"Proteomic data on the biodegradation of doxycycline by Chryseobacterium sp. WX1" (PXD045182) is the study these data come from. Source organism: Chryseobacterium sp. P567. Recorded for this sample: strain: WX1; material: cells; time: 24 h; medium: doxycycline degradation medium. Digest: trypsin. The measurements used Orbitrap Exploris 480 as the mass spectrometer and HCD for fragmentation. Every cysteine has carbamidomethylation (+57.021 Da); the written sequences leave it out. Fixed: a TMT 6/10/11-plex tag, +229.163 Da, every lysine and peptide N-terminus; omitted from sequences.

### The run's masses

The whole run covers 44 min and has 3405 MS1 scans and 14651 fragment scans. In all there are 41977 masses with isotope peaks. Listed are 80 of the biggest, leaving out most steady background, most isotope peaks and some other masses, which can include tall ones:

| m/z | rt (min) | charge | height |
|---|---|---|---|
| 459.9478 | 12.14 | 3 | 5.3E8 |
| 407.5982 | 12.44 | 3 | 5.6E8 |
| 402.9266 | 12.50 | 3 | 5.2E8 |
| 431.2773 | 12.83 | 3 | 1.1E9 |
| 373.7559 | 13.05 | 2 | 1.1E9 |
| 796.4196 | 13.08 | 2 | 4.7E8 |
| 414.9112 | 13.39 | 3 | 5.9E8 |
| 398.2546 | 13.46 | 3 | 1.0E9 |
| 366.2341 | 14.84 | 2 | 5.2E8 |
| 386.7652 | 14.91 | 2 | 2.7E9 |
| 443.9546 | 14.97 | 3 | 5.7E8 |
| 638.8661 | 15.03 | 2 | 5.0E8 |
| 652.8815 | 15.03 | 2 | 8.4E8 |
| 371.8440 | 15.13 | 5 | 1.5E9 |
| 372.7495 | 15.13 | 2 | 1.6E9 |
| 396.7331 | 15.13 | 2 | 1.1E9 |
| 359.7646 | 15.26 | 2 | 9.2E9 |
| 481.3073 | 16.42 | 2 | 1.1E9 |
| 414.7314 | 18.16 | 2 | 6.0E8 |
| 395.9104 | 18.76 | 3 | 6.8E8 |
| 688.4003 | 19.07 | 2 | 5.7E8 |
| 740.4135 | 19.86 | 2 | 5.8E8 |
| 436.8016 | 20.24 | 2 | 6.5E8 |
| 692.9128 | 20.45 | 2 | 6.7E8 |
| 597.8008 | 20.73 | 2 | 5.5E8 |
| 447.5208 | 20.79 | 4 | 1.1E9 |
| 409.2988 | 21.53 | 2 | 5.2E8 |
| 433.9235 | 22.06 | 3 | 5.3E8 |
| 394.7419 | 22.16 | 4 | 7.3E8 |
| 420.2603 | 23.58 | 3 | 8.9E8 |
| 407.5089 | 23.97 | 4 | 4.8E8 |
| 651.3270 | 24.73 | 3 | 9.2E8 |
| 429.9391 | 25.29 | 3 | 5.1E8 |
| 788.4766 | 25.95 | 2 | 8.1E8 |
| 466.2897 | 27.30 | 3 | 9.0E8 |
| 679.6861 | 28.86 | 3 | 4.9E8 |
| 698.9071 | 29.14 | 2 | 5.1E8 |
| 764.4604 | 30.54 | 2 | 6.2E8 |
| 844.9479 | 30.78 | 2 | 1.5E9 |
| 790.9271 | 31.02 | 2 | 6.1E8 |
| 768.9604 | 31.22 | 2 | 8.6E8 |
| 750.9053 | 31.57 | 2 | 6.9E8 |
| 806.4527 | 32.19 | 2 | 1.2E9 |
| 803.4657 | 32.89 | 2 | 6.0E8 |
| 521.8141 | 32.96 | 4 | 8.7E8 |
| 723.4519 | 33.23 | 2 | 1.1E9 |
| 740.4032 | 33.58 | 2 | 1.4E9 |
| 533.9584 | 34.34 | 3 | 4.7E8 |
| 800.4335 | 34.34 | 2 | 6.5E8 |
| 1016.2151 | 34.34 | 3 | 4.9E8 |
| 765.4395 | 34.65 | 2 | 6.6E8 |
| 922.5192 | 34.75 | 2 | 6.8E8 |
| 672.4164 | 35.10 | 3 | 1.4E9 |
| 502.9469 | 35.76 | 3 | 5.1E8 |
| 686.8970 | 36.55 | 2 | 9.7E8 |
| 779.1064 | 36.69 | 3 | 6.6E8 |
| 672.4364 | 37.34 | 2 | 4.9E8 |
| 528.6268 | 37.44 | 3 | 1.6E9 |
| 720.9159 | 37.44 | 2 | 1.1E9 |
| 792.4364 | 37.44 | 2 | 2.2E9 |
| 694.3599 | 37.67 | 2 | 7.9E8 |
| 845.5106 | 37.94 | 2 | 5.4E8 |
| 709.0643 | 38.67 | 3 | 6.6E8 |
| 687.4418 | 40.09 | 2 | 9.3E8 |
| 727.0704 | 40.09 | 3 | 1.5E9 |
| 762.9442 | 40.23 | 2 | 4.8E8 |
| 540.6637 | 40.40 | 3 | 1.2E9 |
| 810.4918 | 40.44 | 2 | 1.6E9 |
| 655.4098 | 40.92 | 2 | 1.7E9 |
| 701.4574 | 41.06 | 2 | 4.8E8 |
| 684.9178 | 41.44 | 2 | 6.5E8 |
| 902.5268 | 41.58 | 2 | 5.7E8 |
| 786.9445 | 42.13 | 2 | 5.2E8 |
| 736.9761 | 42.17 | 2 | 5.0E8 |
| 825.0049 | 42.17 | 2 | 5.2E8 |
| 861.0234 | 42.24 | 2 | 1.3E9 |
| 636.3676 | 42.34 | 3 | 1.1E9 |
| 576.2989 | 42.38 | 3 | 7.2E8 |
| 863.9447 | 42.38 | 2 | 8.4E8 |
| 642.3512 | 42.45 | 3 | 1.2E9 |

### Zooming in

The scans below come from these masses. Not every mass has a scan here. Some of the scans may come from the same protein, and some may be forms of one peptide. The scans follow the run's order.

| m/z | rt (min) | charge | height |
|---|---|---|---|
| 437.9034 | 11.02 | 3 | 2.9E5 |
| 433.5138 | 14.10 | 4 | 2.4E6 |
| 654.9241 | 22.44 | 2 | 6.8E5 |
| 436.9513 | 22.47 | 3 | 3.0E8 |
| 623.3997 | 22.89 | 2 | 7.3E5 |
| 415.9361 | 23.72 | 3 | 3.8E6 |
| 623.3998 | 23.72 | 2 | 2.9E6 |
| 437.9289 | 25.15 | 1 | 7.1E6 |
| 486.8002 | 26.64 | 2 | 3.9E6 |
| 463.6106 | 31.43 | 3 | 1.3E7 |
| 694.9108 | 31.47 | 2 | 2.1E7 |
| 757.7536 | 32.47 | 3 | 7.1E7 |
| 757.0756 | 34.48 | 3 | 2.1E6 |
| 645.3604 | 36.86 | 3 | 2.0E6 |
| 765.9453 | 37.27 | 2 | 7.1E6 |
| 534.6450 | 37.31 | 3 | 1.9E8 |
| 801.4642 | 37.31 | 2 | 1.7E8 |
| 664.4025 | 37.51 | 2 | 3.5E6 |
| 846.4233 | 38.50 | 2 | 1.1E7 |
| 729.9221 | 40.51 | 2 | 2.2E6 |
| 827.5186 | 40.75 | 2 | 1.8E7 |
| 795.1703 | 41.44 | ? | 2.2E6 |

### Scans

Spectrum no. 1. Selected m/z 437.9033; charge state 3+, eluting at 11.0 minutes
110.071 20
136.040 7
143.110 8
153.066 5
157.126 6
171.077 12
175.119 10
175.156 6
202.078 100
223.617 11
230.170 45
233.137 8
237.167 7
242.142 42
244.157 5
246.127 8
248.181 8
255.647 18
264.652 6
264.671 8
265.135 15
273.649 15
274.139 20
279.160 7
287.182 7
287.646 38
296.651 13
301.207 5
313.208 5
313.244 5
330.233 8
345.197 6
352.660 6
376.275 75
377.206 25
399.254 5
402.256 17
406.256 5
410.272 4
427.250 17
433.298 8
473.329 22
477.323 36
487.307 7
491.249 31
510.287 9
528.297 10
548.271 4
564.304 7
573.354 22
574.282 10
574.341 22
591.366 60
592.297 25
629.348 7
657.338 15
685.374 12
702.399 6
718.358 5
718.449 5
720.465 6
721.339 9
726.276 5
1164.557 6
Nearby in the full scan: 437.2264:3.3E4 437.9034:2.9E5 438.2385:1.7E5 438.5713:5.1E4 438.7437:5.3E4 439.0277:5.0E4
Annotation:
y_1 376.275
y_2 477.323
y_3 591.366
b_1 377.206
b_2 491.249
b_3 592.297
b_4 721.339
y_3-H2O 573.354
y_3-NH3 574.341
y_3-H2O^2 287.182
y_4-H2O 702.399
b_2-CH4SO 427.250
b_3-CH4SO 528.297
b_3-H2O 574.282
b_4-CH4SO 657.338
a_3 564.304
whole tag 230.170
Candidate: M[Oxidation]NTENTK
How sure: very high, 99%

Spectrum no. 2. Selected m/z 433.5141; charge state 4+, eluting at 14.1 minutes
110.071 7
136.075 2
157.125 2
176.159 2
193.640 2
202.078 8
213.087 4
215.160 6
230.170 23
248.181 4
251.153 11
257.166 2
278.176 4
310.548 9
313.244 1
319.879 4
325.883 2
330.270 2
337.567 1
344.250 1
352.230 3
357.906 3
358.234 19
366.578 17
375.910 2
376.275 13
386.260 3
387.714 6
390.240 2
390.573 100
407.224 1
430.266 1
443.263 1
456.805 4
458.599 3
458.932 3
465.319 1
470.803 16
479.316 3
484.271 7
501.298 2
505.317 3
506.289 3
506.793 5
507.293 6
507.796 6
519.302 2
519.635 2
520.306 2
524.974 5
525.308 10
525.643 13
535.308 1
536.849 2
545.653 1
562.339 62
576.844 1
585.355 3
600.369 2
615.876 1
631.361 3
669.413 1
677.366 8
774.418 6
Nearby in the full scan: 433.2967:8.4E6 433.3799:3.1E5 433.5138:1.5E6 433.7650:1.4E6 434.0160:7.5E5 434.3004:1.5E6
Annotation:
y_1 376.275
y_2 505.317
y_3 562.339
y_4 677.366
y_5 774.418
y_5^2 387.714
y_7^2 615.876
b_1^2 193.640
b_2 501.298
b_2^2 251.153
b_3 600.369
b_4^2 479.316
b_4^3 319.879
b_5^3 352.230
b_6^2 585.355
b_6^3 390.573
b_2-NH3 484.271
b_4-NH3^2 470.803
b_6-NH3^2 576.844
internal-PN[Deamidated] 213.087
internal-DVKP 669.413
whole tag 230.170
Candidate: RDVKPN[Deamidated]GEK
How sure: very high, 99%

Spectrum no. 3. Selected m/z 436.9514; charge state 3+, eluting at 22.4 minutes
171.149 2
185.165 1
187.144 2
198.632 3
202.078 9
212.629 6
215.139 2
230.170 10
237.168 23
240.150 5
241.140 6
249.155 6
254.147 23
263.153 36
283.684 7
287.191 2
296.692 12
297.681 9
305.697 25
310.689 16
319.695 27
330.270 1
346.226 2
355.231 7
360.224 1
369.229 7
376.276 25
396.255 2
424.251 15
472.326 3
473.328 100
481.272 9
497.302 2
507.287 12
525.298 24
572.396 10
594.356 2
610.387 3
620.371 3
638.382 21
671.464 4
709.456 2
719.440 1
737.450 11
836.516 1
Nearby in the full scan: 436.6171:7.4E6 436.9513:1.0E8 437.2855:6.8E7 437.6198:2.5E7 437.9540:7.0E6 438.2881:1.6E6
Annotation:
y_1 376.276
y_2 473.328
y_2^2 237.168
y_3 572.396
y_4 671.464
b_1 287.191
b_2 424.251
b_2^2 212.629
b_3 525.298
b_3^2 263.153
b_4 638.382
b_4^2 319.695
b_5 737.450
b_5^2 369.229
b_6 836.516
b_3-H2O 507.287
b_3-H2O^2 254.147
b_4-H2O 620.371
b_4-H2O^2 310.689
b_5-H2O 719.440
b_5-H2O^2 360.224
a_2 396.255
a_3 497.302
a_4 610.387
a_5 709.456
internal-TL-CO 187.144
internal-TL 215.139
whole tag 230.170
Candidate: GHTLVVPK
How sure: very high, 99%

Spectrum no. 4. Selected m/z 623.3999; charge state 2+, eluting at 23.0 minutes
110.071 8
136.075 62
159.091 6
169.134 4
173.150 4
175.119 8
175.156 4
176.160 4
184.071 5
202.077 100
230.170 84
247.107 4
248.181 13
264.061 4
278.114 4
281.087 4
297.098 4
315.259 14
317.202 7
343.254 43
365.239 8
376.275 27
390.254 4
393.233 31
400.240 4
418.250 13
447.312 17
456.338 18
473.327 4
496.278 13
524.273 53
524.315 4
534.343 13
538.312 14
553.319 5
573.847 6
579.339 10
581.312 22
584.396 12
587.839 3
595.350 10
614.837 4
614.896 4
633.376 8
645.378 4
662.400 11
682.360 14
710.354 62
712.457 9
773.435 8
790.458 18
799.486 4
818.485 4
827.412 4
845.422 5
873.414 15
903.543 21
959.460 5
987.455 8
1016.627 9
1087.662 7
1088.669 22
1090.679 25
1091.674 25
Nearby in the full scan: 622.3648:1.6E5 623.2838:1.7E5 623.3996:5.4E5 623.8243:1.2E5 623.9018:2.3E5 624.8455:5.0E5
Annotation:
y_1 376.275
y_2 447.312
y_4 662.400
y_5 790.458
y_6 903.543
b_1 343.254
b_2 456.338
b_3 584.396
b_5 799.486
y_4-NH3 645.378
y_5-NH3 773.435
a_1 315.259
whole tag 230.170
Candidate: IIQTNAK
How sure: high, 90%

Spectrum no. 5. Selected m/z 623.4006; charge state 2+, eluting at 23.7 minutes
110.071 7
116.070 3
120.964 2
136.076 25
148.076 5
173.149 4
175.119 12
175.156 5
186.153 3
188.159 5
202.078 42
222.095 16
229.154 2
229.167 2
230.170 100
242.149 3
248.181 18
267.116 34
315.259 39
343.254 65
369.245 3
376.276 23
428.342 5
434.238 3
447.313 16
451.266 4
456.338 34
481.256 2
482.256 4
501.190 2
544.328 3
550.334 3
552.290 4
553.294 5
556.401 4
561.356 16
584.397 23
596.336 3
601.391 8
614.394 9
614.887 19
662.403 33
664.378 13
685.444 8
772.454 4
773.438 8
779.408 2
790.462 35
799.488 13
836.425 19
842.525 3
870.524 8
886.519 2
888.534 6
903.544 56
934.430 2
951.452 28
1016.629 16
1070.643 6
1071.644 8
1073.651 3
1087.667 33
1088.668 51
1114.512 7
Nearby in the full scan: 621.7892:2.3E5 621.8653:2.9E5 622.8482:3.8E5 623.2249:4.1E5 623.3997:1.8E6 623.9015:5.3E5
Same precursor as scan 4. Shared peaks include that scan's b_2, b_3, b_5, y_1, y_2, y_4, y_5 and y_6.
Annotation:
y_1 376.276
y_2 447.313
y_3 561.356
y_4 662.403
y_5 790.462
y_6 903.544
b_1 343.254
b_2 456.338
b_3 584.397
b_4 685.444
b_5 799.488
b_6 870.524
y_3-NH3 544.328
y_5-H2O 772.454
y_5-NH3 773.438
y_6-NH3 886.519
a_1 315.259
a_2 428.342
a_3 556.401
a_6 842.525
p-H2O^2 614.394
p-NH3^2 614.887
internal-IQ 242.149
whole tag 230.170
Candidate: IIQTNAK
How sure: very high, 99%

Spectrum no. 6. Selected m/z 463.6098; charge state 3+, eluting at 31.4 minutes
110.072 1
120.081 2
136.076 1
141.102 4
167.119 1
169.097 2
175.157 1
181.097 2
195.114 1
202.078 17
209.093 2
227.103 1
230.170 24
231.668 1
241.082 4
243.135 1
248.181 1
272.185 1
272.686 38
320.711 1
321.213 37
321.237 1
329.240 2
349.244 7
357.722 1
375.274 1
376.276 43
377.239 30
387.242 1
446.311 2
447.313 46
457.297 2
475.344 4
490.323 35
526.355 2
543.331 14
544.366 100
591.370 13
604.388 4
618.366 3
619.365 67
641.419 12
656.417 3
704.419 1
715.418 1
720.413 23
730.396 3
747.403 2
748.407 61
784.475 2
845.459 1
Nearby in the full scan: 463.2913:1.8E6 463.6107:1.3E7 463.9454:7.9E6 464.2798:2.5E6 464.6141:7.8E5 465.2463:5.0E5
Annotation:
y_1 376.276
y_2 447.313
y_3 544.366
y_3^2 272.686
y_4 641.419
y_4^2 321.213
b_1 377.239
b_2 490.323
b_3 619.365
b_4 748.407
b_5 845.459
y_3-H2O 526.355
b_4-H2O 730.396
a_1 349.244
a_3 591.370
a_4 720.413
internal-PA-CO 141.102
internal-PP-CO 167.119
internal-PA 169.097
internal-PP 195.114
internal-EP-H2O 209.093
internal-EP 227.103
internal-LE 243.135
imm(F) 120.081
whole tag 230.170
Candidate: FLEEPPAK
How sure: very high, 99%

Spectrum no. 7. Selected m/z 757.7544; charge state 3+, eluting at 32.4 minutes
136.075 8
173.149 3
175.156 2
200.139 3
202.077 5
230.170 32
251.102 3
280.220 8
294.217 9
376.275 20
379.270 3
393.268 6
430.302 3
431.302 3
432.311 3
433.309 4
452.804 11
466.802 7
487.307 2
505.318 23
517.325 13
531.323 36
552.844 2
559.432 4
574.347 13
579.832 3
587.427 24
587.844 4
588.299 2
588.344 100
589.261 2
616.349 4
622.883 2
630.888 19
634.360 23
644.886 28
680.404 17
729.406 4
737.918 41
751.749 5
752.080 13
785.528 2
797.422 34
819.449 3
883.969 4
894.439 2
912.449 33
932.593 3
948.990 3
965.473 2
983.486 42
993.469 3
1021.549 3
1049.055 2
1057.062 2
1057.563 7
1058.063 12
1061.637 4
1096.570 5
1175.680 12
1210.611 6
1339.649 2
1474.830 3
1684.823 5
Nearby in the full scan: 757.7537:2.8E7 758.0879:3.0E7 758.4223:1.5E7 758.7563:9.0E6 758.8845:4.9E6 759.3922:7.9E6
Annotation:
y_1 376.275
y_2 505.318
y_3 634.360
y_4 797.422
y_5 912.449
y_6 983.486
y_7 1096.570
y_8 1210.611
y_9 1339.649
y_12 1684.823
b_1 587.427
b_1^2 294.217
b_3 785.528
b_3^2 393.268
b_4 932.593
b_4^2 466.802
b_5 1061.637
b_5^2 531.323
b_6 1175.680
b_6^2 588.344
b_7^2 644.886
b_8^2 680.404
b_9 1474.830
b_9^2 737.918
b_10^2 819.449
b_11^2 883.969
y_2-H2O 487.307
y_3-H2O 616.349
y_5-H2O 894.439
y_6-H2O 965.473
b_6-NH3^2 579.832
b_9-NH3^2 729.406
a_1 559.432
p-H2O^3 751.749
p-NH3^3 752.080
internal-PTFEN 589.261
imm(Y) 136.075
whole tag 230.170
Candidate: KPTFENIADYEEK
How sure: very high, 99%

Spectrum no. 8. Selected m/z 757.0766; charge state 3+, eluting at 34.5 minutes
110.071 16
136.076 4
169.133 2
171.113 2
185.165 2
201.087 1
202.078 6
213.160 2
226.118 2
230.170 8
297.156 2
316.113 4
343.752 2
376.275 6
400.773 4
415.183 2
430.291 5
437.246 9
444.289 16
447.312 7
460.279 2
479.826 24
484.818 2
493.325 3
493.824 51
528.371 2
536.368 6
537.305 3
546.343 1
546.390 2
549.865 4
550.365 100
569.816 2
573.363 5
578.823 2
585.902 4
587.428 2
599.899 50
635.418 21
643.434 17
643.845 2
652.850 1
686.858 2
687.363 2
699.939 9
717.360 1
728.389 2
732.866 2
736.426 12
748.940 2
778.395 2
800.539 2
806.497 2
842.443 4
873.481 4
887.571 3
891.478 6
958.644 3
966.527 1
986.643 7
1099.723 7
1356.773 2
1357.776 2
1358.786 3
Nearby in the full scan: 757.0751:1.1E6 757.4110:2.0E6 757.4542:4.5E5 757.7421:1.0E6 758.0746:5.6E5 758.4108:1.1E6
Annotation:
y_1 376.275
y_2 447.312
y_4 643.434
y_5 806.497
y_6 966.527
b_2 460.279
b_3 573.363
b_4 736.426
b_5 873.481
b_5^2 437.246
b_7^2 537.305
y_3-H2O 528.371
b_8-H2O^2 578.823
imm(H) 110.071
imm(Y) 136.076
whole tag 230.170
Candidate: MVIYHLSTECYPVAK
How sure: very high, 99%

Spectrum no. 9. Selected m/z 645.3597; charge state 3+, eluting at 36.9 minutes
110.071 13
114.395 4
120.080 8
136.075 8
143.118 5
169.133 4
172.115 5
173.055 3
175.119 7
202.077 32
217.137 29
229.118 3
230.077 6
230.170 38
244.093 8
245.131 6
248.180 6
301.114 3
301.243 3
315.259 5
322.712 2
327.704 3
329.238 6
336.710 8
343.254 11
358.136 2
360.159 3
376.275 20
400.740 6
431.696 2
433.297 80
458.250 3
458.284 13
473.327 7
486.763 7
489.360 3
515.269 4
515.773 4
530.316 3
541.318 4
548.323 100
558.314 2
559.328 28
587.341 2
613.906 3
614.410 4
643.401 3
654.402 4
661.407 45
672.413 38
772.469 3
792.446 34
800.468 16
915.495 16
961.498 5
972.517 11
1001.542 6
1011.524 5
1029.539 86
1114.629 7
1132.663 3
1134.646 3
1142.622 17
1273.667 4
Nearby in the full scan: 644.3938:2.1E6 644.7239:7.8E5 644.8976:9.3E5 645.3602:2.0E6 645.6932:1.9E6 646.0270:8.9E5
Annotation:
y_1 376.275
y_2 433.297
y_3 548.323
y_4 661.407
y_5 792.446
b_1 343.254
b_2 458.284
b_3 559.328
b_4 672.413
b_5 800.468
b_6 915.495
b_7 972.517
b_8 1029.539
b_9 1142.622
b_10 1273.667
y_3-H2O 530.316
y_4-H2O 643.401
b_3-H2O 541.318
b_4-H2O 654.402
b_8-H2O 1011.524
a_1 315.259
a_8 1001.542
a_9 1114.629
internal-DG 173.055
internal-IM-CO 217.137
internal-IN[Deamidated] 229.118
internal-DGG 230.077
internal-QD 244.093
internal-IM 245.131
internal-QDG 301.114
internal-QDGG 358.136
internal-MIN[Deamidated] 360.159
whole tag 230.170
Candidate: IDTLQDGGIMIN[Deamidated]GK
How sure: very high, 99%

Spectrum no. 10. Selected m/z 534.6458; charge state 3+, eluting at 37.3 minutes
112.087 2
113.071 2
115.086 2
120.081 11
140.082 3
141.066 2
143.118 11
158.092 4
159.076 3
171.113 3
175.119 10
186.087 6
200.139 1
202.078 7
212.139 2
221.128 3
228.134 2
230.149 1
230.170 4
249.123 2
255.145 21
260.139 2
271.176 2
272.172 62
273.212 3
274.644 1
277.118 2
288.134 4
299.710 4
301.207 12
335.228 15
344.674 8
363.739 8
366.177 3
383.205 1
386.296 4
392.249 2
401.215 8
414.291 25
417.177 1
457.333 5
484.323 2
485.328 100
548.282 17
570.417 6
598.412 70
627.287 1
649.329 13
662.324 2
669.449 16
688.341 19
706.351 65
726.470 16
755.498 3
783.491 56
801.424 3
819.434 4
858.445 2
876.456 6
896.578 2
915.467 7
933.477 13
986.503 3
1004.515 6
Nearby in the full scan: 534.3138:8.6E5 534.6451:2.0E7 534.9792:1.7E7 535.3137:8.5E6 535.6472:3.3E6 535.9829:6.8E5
Annotation:
y_1 175.119
y_2 272.172
y_3 401.215
y_4 548.282
y_4^2 274.644
y_5 649.329
y_6 706.351
y_7 819.434
y_8 876.456
y_9 933.477
y_10 1004.515
b_1 301.207
b_2 414.291
b_3 485.328
b_4 598.412
b_5 669.449
b_6 726.470
b_7 783.491
b_8 896.578
y_1-NH3 158.092
y_2-NH3 255.145
y_3-H2O 383.205
y_6-H2O 688.341
y_6-H2O^2 344.674
y_7-H2O 801.424
y_8-H2O 858.445
y_9-H2O 915.467
y_10-H2O 986.503
a_1 273.212
a_2 386.296
a_3 457.333
a_4 570.417
a_7 755.498
internal-GT-H2O 141.066
internal-GL-CO 143.118
internal-GT 159.076
internal-GL 171.113
internal-AGG 186.087
internal-TF-CO 221.128
internal-GGL 228.134
internal-TF 249.123
internal-FE 277.118
imm(R-NH3) 112.087
imm(F) 120.081
whole tag 230.170
Candidate: AIAIAGGLGTFEPR
How sure: very high, 99%

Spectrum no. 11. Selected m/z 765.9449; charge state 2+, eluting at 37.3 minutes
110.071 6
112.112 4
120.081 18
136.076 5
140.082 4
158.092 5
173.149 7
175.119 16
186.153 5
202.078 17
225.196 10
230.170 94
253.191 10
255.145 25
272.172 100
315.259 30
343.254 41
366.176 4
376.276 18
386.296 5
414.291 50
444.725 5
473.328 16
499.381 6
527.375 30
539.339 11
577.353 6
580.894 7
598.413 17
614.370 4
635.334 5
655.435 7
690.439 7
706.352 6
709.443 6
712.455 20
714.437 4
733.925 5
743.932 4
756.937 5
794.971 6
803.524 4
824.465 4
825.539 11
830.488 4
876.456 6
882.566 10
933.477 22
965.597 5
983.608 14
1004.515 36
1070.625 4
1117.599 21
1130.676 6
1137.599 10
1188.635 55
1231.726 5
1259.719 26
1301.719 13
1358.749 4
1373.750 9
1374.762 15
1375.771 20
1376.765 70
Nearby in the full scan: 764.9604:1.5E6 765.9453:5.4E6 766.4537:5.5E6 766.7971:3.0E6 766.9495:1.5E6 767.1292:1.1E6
Compared with scan 10, the neutral mass is about 71.04 Da lighter. The peaks in common include that scan's y_1, y_2, y_6, y_8, y_9 and y_10. Shifted by that mass: that scan's b_2 to 343.254 (b_1 here), b_3 to 414.291 (b_2 here), b_4 to 527.375 (b_3 here), b_5 to 598.413 (b_4 here), b_6 to 655.435 (b_5 here).
Annotation:
y_1 175.119
y_2 272.172
y_6 706.352
y_8 876.456
y_9 933.477
y_10 1004.515
y_11 1117.599
y_12 1188.635
b_1 343.254
b_2 414.291
b_3 527.375
b_4 598.413
b_5 655.435
b_6 712.455
b_7 825.539
b_8 882.566
b_9 983.608
b_10 1130.676
b_11 1259.719
y_1-NH3 158.092
y_2-NH3 255.145
b_9-H2O 965.597
a_1 315.259
a_2 386.296
a_3 499.381
a_11 1231.726
p-H2O^2 756.937
imm(F) 120.081
whole tag 230.170
Candidate: IAIAGGLGTFEPR
How sure: very high, 99%

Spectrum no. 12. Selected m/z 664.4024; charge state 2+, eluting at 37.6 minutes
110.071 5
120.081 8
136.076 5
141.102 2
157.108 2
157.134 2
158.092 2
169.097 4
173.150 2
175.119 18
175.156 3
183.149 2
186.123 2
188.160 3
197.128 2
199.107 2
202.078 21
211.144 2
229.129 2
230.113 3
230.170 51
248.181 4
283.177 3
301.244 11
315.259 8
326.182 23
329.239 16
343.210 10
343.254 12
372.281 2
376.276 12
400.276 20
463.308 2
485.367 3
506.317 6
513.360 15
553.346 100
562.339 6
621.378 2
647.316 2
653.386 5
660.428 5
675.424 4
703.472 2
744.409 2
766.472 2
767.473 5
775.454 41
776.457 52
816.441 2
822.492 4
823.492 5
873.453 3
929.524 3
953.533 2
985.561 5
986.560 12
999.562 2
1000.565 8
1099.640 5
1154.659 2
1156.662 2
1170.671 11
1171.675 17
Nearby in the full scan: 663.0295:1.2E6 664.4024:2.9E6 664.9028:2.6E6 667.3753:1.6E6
Annotation:
y_1 376.276
y_3 562.339
y_4 675.424
y_5 822.492
y_6 985.561
b_1 343.254
b_2 506.317
b_3 653.386
b_4 766.472
b_5 823.492
a_1 315.259
imm(F) 120.081
imm(Y) 136.076
whole tag 230.170
Candidate: IYFIGEK
How sure: low, 45%
Alternatives: LYFIGEK (low, 45%)

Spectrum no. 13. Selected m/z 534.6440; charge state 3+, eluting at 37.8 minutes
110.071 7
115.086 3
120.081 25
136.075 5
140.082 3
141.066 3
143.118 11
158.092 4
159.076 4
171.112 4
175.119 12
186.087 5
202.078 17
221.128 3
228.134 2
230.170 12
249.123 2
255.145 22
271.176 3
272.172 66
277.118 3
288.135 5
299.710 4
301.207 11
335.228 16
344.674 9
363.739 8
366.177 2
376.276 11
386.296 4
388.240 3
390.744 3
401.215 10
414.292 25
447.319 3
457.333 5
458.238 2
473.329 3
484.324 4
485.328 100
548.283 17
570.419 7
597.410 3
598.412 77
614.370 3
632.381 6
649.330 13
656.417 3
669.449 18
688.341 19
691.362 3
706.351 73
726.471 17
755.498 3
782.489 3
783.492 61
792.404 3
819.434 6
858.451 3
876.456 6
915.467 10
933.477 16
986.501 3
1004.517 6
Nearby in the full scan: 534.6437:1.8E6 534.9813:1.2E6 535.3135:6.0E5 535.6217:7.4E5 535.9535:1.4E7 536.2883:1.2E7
Same precursor as scan 10. Shared peaks include that scan's y_3, y_4, y_5, y_6, y_7, y_8, y_9 and y_10.
Annotation:
y_1 175.119
y_2 272.172
y_3 401.215
y_4 548.283
y_5 649.330
y_6 706.351
y_7 819.434
y_8 876.456
y_9 933.477
y_10 1004.517
b_1 301.207
b_2 414.292
b_3 485.328
b_4 598.412
b_5 669.449
b_6 726.471
b_7 783.492
y_1-NH3 158.092
y_2-NH3 255.145
y_6-H2O 688.341
y_6-H2O^2 344.674
y_8-H2O 858.451
y_9-H2O 915.467
y_9-H2O^2 458.238
y_10-H2O 986.501
a_2 386.296
a_3 457.333
a_4 570.419
a_7 755.498
internal-GT-H2O 141.066
internal-GL-CO 143.118
internal-GT 159.076
internal-GL 171.112
internal-AGG 186.087
internal-TF-CO 221.128
internal-GGL 228.134
internal-TF 249.123
internal-FE 277.118
imm(F) 120.081
whole tag 230.170
Candidate: AIAIAGGLGTFEPR
How sure: very high, 99%

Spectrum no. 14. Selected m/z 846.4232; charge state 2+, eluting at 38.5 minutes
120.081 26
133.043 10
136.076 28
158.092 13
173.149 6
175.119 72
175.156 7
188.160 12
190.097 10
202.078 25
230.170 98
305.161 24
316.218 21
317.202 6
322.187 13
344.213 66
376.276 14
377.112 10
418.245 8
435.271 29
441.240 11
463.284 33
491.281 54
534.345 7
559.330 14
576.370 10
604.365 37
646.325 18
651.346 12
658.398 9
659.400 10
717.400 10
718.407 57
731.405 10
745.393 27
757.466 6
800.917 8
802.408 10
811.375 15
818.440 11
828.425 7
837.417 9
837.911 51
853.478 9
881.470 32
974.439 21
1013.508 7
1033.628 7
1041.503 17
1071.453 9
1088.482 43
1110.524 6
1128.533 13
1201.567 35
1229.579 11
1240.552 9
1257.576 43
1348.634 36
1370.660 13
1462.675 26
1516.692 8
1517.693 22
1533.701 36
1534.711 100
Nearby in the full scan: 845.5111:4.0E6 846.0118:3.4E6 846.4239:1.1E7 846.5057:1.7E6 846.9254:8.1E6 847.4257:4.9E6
Annotation:
y_1 175.119
y_2 322.187
y_3 435.271
y_5 651.346
y_6 811.375
y_7 974.439
y_8 1088.482
y_9 1201.567
y_10 1348.634
b_1 344.213
b_2 491.281
b_3 604.365
b_4 718.407
b_5 881.470
b_6 1041.503
b_7 1128.533
b_8 1257.576
b_9 1370.660
y_1-NH3 158.092
y_2-NH3 305.161
y_3-NH3 418.245
y_8-NH3 1071.453
b_7-H2O 1110.524
b_8-NH3 1240.552
a_1 316.218
a_2 463.284
a_3 576.370
a_5 853.478
a_6 1013.508
a_8 1229.579
p-H2O^2 837.417
p-NH3^2 837.911
internal-CSE 377.112
imm(F) 120.081
imm(C(cam)) 133.043
imm(Y) 136.076
whole tag 230.170
Candidate: NFLNYCSEIFR
How sure: very high, 99%
Likely also present: SLEVVTNALASK, charge 2, m/z 845.51; its peaks: y_1 376.276, y_3 534.345, b_3 559.330, b_4 658.398, b_5 757.466

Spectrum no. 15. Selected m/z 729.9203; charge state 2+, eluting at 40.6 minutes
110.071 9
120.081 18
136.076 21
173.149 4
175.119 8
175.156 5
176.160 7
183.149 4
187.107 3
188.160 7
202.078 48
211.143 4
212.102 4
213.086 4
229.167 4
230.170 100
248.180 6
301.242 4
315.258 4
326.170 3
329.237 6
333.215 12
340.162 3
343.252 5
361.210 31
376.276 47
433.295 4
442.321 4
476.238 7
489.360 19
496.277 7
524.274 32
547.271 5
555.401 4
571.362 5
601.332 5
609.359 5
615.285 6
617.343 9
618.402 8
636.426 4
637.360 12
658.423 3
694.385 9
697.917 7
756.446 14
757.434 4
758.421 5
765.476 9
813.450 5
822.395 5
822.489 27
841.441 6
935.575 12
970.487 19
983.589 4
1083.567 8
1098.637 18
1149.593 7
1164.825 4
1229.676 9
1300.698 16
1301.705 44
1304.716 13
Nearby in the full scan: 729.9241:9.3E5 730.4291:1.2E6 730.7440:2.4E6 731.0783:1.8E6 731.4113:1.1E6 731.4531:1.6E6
Annotation:
y_1 376.276
y_2 489.360
y_3 618.402
y_4 765.476
y_5 822.489
y_6 935.575
y_7 1098.637
b_1 361.210
b_2 524.274
b_3 637.360
b_4 694.385
b_5 841.441
b_6 970.487
b_7 1083.567
a_1 333.215
a_2 496.277
a_3 609.359
a_5 813.450
imm(F) 120.081
imm(Y) 136.076
whole tag 230.170
Candidate: MYIGFELK
How sure: high, 90%

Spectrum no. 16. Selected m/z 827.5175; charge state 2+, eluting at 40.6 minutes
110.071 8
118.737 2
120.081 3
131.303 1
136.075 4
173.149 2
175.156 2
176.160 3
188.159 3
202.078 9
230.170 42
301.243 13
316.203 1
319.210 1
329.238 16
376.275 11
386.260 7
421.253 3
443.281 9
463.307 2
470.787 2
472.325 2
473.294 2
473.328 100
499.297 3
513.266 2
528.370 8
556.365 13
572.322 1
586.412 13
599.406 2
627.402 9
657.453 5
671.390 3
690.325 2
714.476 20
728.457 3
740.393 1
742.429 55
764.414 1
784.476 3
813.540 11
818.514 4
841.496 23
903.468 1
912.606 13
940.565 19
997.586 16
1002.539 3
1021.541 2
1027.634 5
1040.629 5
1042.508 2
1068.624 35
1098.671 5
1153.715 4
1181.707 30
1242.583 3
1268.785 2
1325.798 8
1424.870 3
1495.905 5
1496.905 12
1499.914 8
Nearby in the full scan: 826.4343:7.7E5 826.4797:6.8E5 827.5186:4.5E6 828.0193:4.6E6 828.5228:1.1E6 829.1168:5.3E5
Annotation:
y_1 376.275
y_2 473.328
y_3 586.412
y_4 657.453
y_5 714.476
y_6 813.540
y_7 912.606
y_8 1027.634
y_9 1098.671
y_11 1268.785
y_12 1325.798
b_1 329.238
b_2 386.260
b_3 443.281
b_4 556.365
b_5 627.402
b_6 742.429
b_7 841.496
b_8 940.565
b_9 997.586
b_10 1068.624
b_11 1181.707
a_1 301.243
a_4 528.370
a_5 599.406
a_10 1040.629
a_11 1153.715
p-H2O^2 818.514
whole tag 230.170
Candidate: VGGLADVVGALPK
How sure: very high, 99%

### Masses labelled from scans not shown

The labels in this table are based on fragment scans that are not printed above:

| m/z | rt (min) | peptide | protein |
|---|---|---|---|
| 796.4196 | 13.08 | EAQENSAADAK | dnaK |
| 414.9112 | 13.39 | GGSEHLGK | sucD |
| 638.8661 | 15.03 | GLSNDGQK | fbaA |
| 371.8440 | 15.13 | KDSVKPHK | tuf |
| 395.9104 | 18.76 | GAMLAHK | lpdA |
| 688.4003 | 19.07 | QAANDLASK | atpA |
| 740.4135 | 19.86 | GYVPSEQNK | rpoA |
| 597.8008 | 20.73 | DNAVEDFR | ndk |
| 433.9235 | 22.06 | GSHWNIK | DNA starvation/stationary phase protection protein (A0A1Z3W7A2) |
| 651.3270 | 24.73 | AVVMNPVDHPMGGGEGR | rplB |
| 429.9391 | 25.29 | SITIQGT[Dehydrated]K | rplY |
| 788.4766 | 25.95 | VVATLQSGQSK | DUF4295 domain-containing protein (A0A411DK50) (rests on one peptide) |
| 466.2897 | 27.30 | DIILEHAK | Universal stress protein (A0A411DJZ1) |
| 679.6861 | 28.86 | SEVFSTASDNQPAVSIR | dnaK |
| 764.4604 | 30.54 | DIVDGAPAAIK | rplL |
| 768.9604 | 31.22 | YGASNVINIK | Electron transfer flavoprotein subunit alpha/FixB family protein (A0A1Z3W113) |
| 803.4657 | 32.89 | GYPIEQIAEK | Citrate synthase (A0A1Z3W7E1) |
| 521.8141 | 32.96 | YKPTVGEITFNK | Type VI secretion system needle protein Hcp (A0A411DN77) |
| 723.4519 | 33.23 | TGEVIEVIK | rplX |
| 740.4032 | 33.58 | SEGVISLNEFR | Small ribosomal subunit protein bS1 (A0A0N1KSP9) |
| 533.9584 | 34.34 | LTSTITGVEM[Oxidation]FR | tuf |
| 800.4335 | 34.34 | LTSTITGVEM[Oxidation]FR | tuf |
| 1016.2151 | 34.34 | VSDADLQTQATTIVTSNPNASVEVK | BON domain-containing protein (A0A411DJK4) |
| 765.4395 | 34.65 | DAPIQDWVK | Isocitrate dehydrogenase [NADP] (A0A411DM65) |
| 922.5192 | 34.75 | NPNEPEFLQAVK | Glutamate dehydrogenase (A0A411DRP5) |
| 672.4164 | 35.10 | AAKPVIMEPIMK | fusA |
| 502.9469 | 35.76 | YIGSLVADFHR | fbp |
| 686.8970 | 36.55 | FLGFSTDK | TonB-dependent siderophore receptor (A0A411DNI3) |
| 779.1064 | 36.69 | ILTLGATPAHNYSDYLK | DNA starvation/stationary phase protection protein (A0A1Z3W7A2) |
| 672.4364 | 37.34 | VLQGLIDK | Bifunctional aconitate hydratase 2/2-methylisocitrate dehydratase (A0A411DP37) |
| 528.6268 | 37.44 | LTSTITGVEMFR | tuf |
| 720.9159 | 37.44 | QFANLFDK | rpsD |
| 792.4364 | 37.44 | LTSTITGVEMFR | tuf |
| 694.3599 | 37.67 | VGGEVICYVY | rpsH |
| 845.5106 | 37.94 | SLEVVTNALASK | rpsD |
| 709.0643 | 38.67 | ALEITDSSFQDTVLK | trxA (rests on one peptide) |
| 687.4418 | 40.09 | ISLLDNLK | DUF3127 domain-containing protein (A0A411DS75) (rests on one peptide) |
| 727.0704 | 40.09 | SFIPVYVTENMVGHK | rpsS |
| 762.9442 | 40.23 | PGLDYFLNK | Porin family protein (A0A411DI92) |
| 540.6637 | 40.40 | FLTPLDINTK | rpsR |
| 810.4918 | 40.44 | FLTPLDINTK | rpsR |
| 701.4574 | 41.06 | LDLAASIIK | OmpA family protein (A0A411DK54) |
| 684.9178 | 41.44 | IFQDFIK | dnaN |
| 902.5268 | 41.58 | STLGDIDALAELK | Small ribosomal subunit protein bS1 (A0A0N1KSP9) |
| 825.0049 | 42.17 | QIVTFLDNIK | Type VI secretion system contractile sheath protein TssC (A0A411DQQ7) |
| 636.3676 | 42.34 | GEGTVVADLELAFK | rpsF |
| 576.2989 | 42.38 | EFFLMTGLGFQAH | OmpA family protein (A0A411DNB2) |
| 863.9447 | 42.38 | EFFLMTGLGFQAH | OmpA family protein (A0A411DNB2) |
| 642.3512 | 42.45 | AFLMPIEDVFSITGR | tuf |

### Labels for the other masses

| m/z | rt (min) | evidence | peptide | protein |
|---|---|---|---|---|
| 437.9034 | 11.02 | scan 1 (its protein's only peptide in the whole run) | M[Oxidation]NTENTK | PadR family transcriptional regulator (A0A411DIY4) (rests on one peptide) |
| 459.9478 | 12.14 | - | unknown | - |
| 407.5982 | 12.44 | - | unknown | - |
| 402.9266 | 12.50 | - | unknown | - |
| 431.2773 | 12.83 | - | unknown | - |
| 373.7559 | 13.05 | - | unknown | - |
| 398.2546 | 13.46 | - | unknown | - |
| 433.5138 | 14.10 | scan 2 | RDVKPN[Deamidated]GEK | feoB |
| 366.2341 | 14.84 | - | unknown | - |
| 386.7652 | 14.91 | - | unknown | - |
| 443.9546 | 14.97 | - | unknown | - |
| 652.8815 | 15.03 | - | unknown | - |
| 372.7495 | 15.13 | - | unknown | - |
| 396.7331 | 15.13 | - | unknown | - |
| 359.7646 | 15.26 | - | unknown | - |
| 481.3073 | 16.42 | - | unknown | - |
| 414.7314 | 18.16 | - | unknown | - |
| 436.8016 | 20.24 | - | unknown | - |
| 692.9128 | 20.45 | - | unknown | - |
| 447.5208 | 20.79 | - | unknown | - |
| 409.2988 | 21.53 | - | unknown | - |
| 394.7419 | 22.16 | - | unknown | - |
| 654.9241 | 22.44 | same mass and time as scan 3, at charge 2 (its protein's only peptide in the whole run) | GHTLVVPK | HIT family protein (A0A411DSL3) (rests on one peptide) |
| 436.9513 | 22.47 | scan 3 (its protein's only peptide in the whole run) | GHTLVVPK | HIT family protein (A0A411DSL3) (rests on one peptide) |
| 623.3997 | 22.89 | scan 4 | IIQTNAK | feoB |
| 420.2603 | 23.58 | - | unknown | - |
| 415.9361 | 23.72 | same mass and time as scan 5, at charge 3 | IIQTNAK | feoB |
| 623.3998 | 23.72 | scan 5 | IIQTNAK | feoB |
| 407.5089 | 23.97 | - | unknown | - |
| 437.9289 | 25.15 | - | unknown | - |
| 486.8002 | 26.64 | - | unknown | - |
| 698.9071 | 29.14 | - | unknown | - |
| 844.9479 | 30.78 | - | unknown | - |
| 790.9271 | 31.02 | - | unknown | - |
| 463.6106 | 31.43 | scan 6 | FLEEPPAK | DNA polymerase III subunit delta (A0A5R9PJ83) |
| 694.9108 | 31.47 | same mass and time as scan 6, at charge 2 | FLEEPPAK | DNA polymerase III subunit delta (A0A5R9PJ83) |
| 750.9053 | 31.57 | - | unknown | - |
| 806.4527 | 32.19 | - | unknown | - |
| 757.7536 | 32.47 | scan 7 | KPTFENIADYEEK | Ferredoxin--NADP reductase (A0A411DQ48) |
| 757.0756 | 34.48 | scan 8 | MVIYHLSTECYPVAK | glgA |
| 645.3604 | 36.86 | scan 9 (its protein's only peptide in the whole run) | IDTLQDGGIMIN[Deamidated]GK | Response regulator transcription factor (A0A411DT25) (rests on one peptide) |
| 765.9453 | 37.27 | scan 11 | IAIAGGLGTFEPR | Ferredoxin--NADP reductase (A0A411DQ48) |
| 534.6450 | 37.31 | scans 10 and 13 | AIAIAGGLGTFEPR | Ferredoxin--NADP reductase (A0A411DQ48) |
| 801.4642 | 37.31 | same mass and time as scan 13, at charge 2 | AIAIAGGLGTFEPR | Ferredoxin--NADP reductase (A0A411DQ48) |
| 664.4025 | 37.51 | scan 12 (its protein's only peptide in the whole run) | IYFIGEK (I or L uncertain) | Uncharacterized protein (A0AAD0YWY1) (rests on one peptide) |
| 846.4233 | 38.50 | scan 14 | NFLNYCSEIFR | DNA polymerase III subunit delta (A0A5R9PJ83) |
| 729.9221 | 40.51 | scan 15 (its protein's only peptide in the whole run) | MYIGFELK | TIR domain-containing protein (A0A1N7KR78) (rests on one peptide) |
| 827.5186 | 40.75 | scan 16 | VGGLADVVGALPK | glgA |
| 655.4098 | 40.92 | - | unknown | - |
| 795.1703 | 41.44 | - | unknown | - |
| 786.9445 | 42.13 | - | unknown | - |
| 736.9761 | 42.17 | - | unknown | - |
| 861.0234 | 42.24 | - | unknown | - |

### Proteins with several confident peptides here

- Scans 2, 4 and 5: 2 peptides of Ferrous iron transport protein B (feoB, A0A411DSB6, Chryseobacterium indologenes). These scans cover residues 146-152 and 609-617 of its 677 residues.
- Scans 6 and 14: 2 peptides of DNA polymerase III subunit delta (EG352_08930, A0A5R9PJ83, Chryseobacterium indologenes). These scans cover residues 163-170 and 287-297 of its 372 residues.
- Scans 7, 10, 11 and 13: 3 peptides of Ferredoxin--NADP reductase (EU348_15390, A0A411DQ48, Chryseobacterium indologenes). These scans cover residues 111-137 of its 351 residues.
- Scans 8 and 16: 2 peptides of Glycogen synthase (glgA, A0A411DKZ4, Chryseobacterium indologenes). These scans cover residues 1-28 of its 468 residues.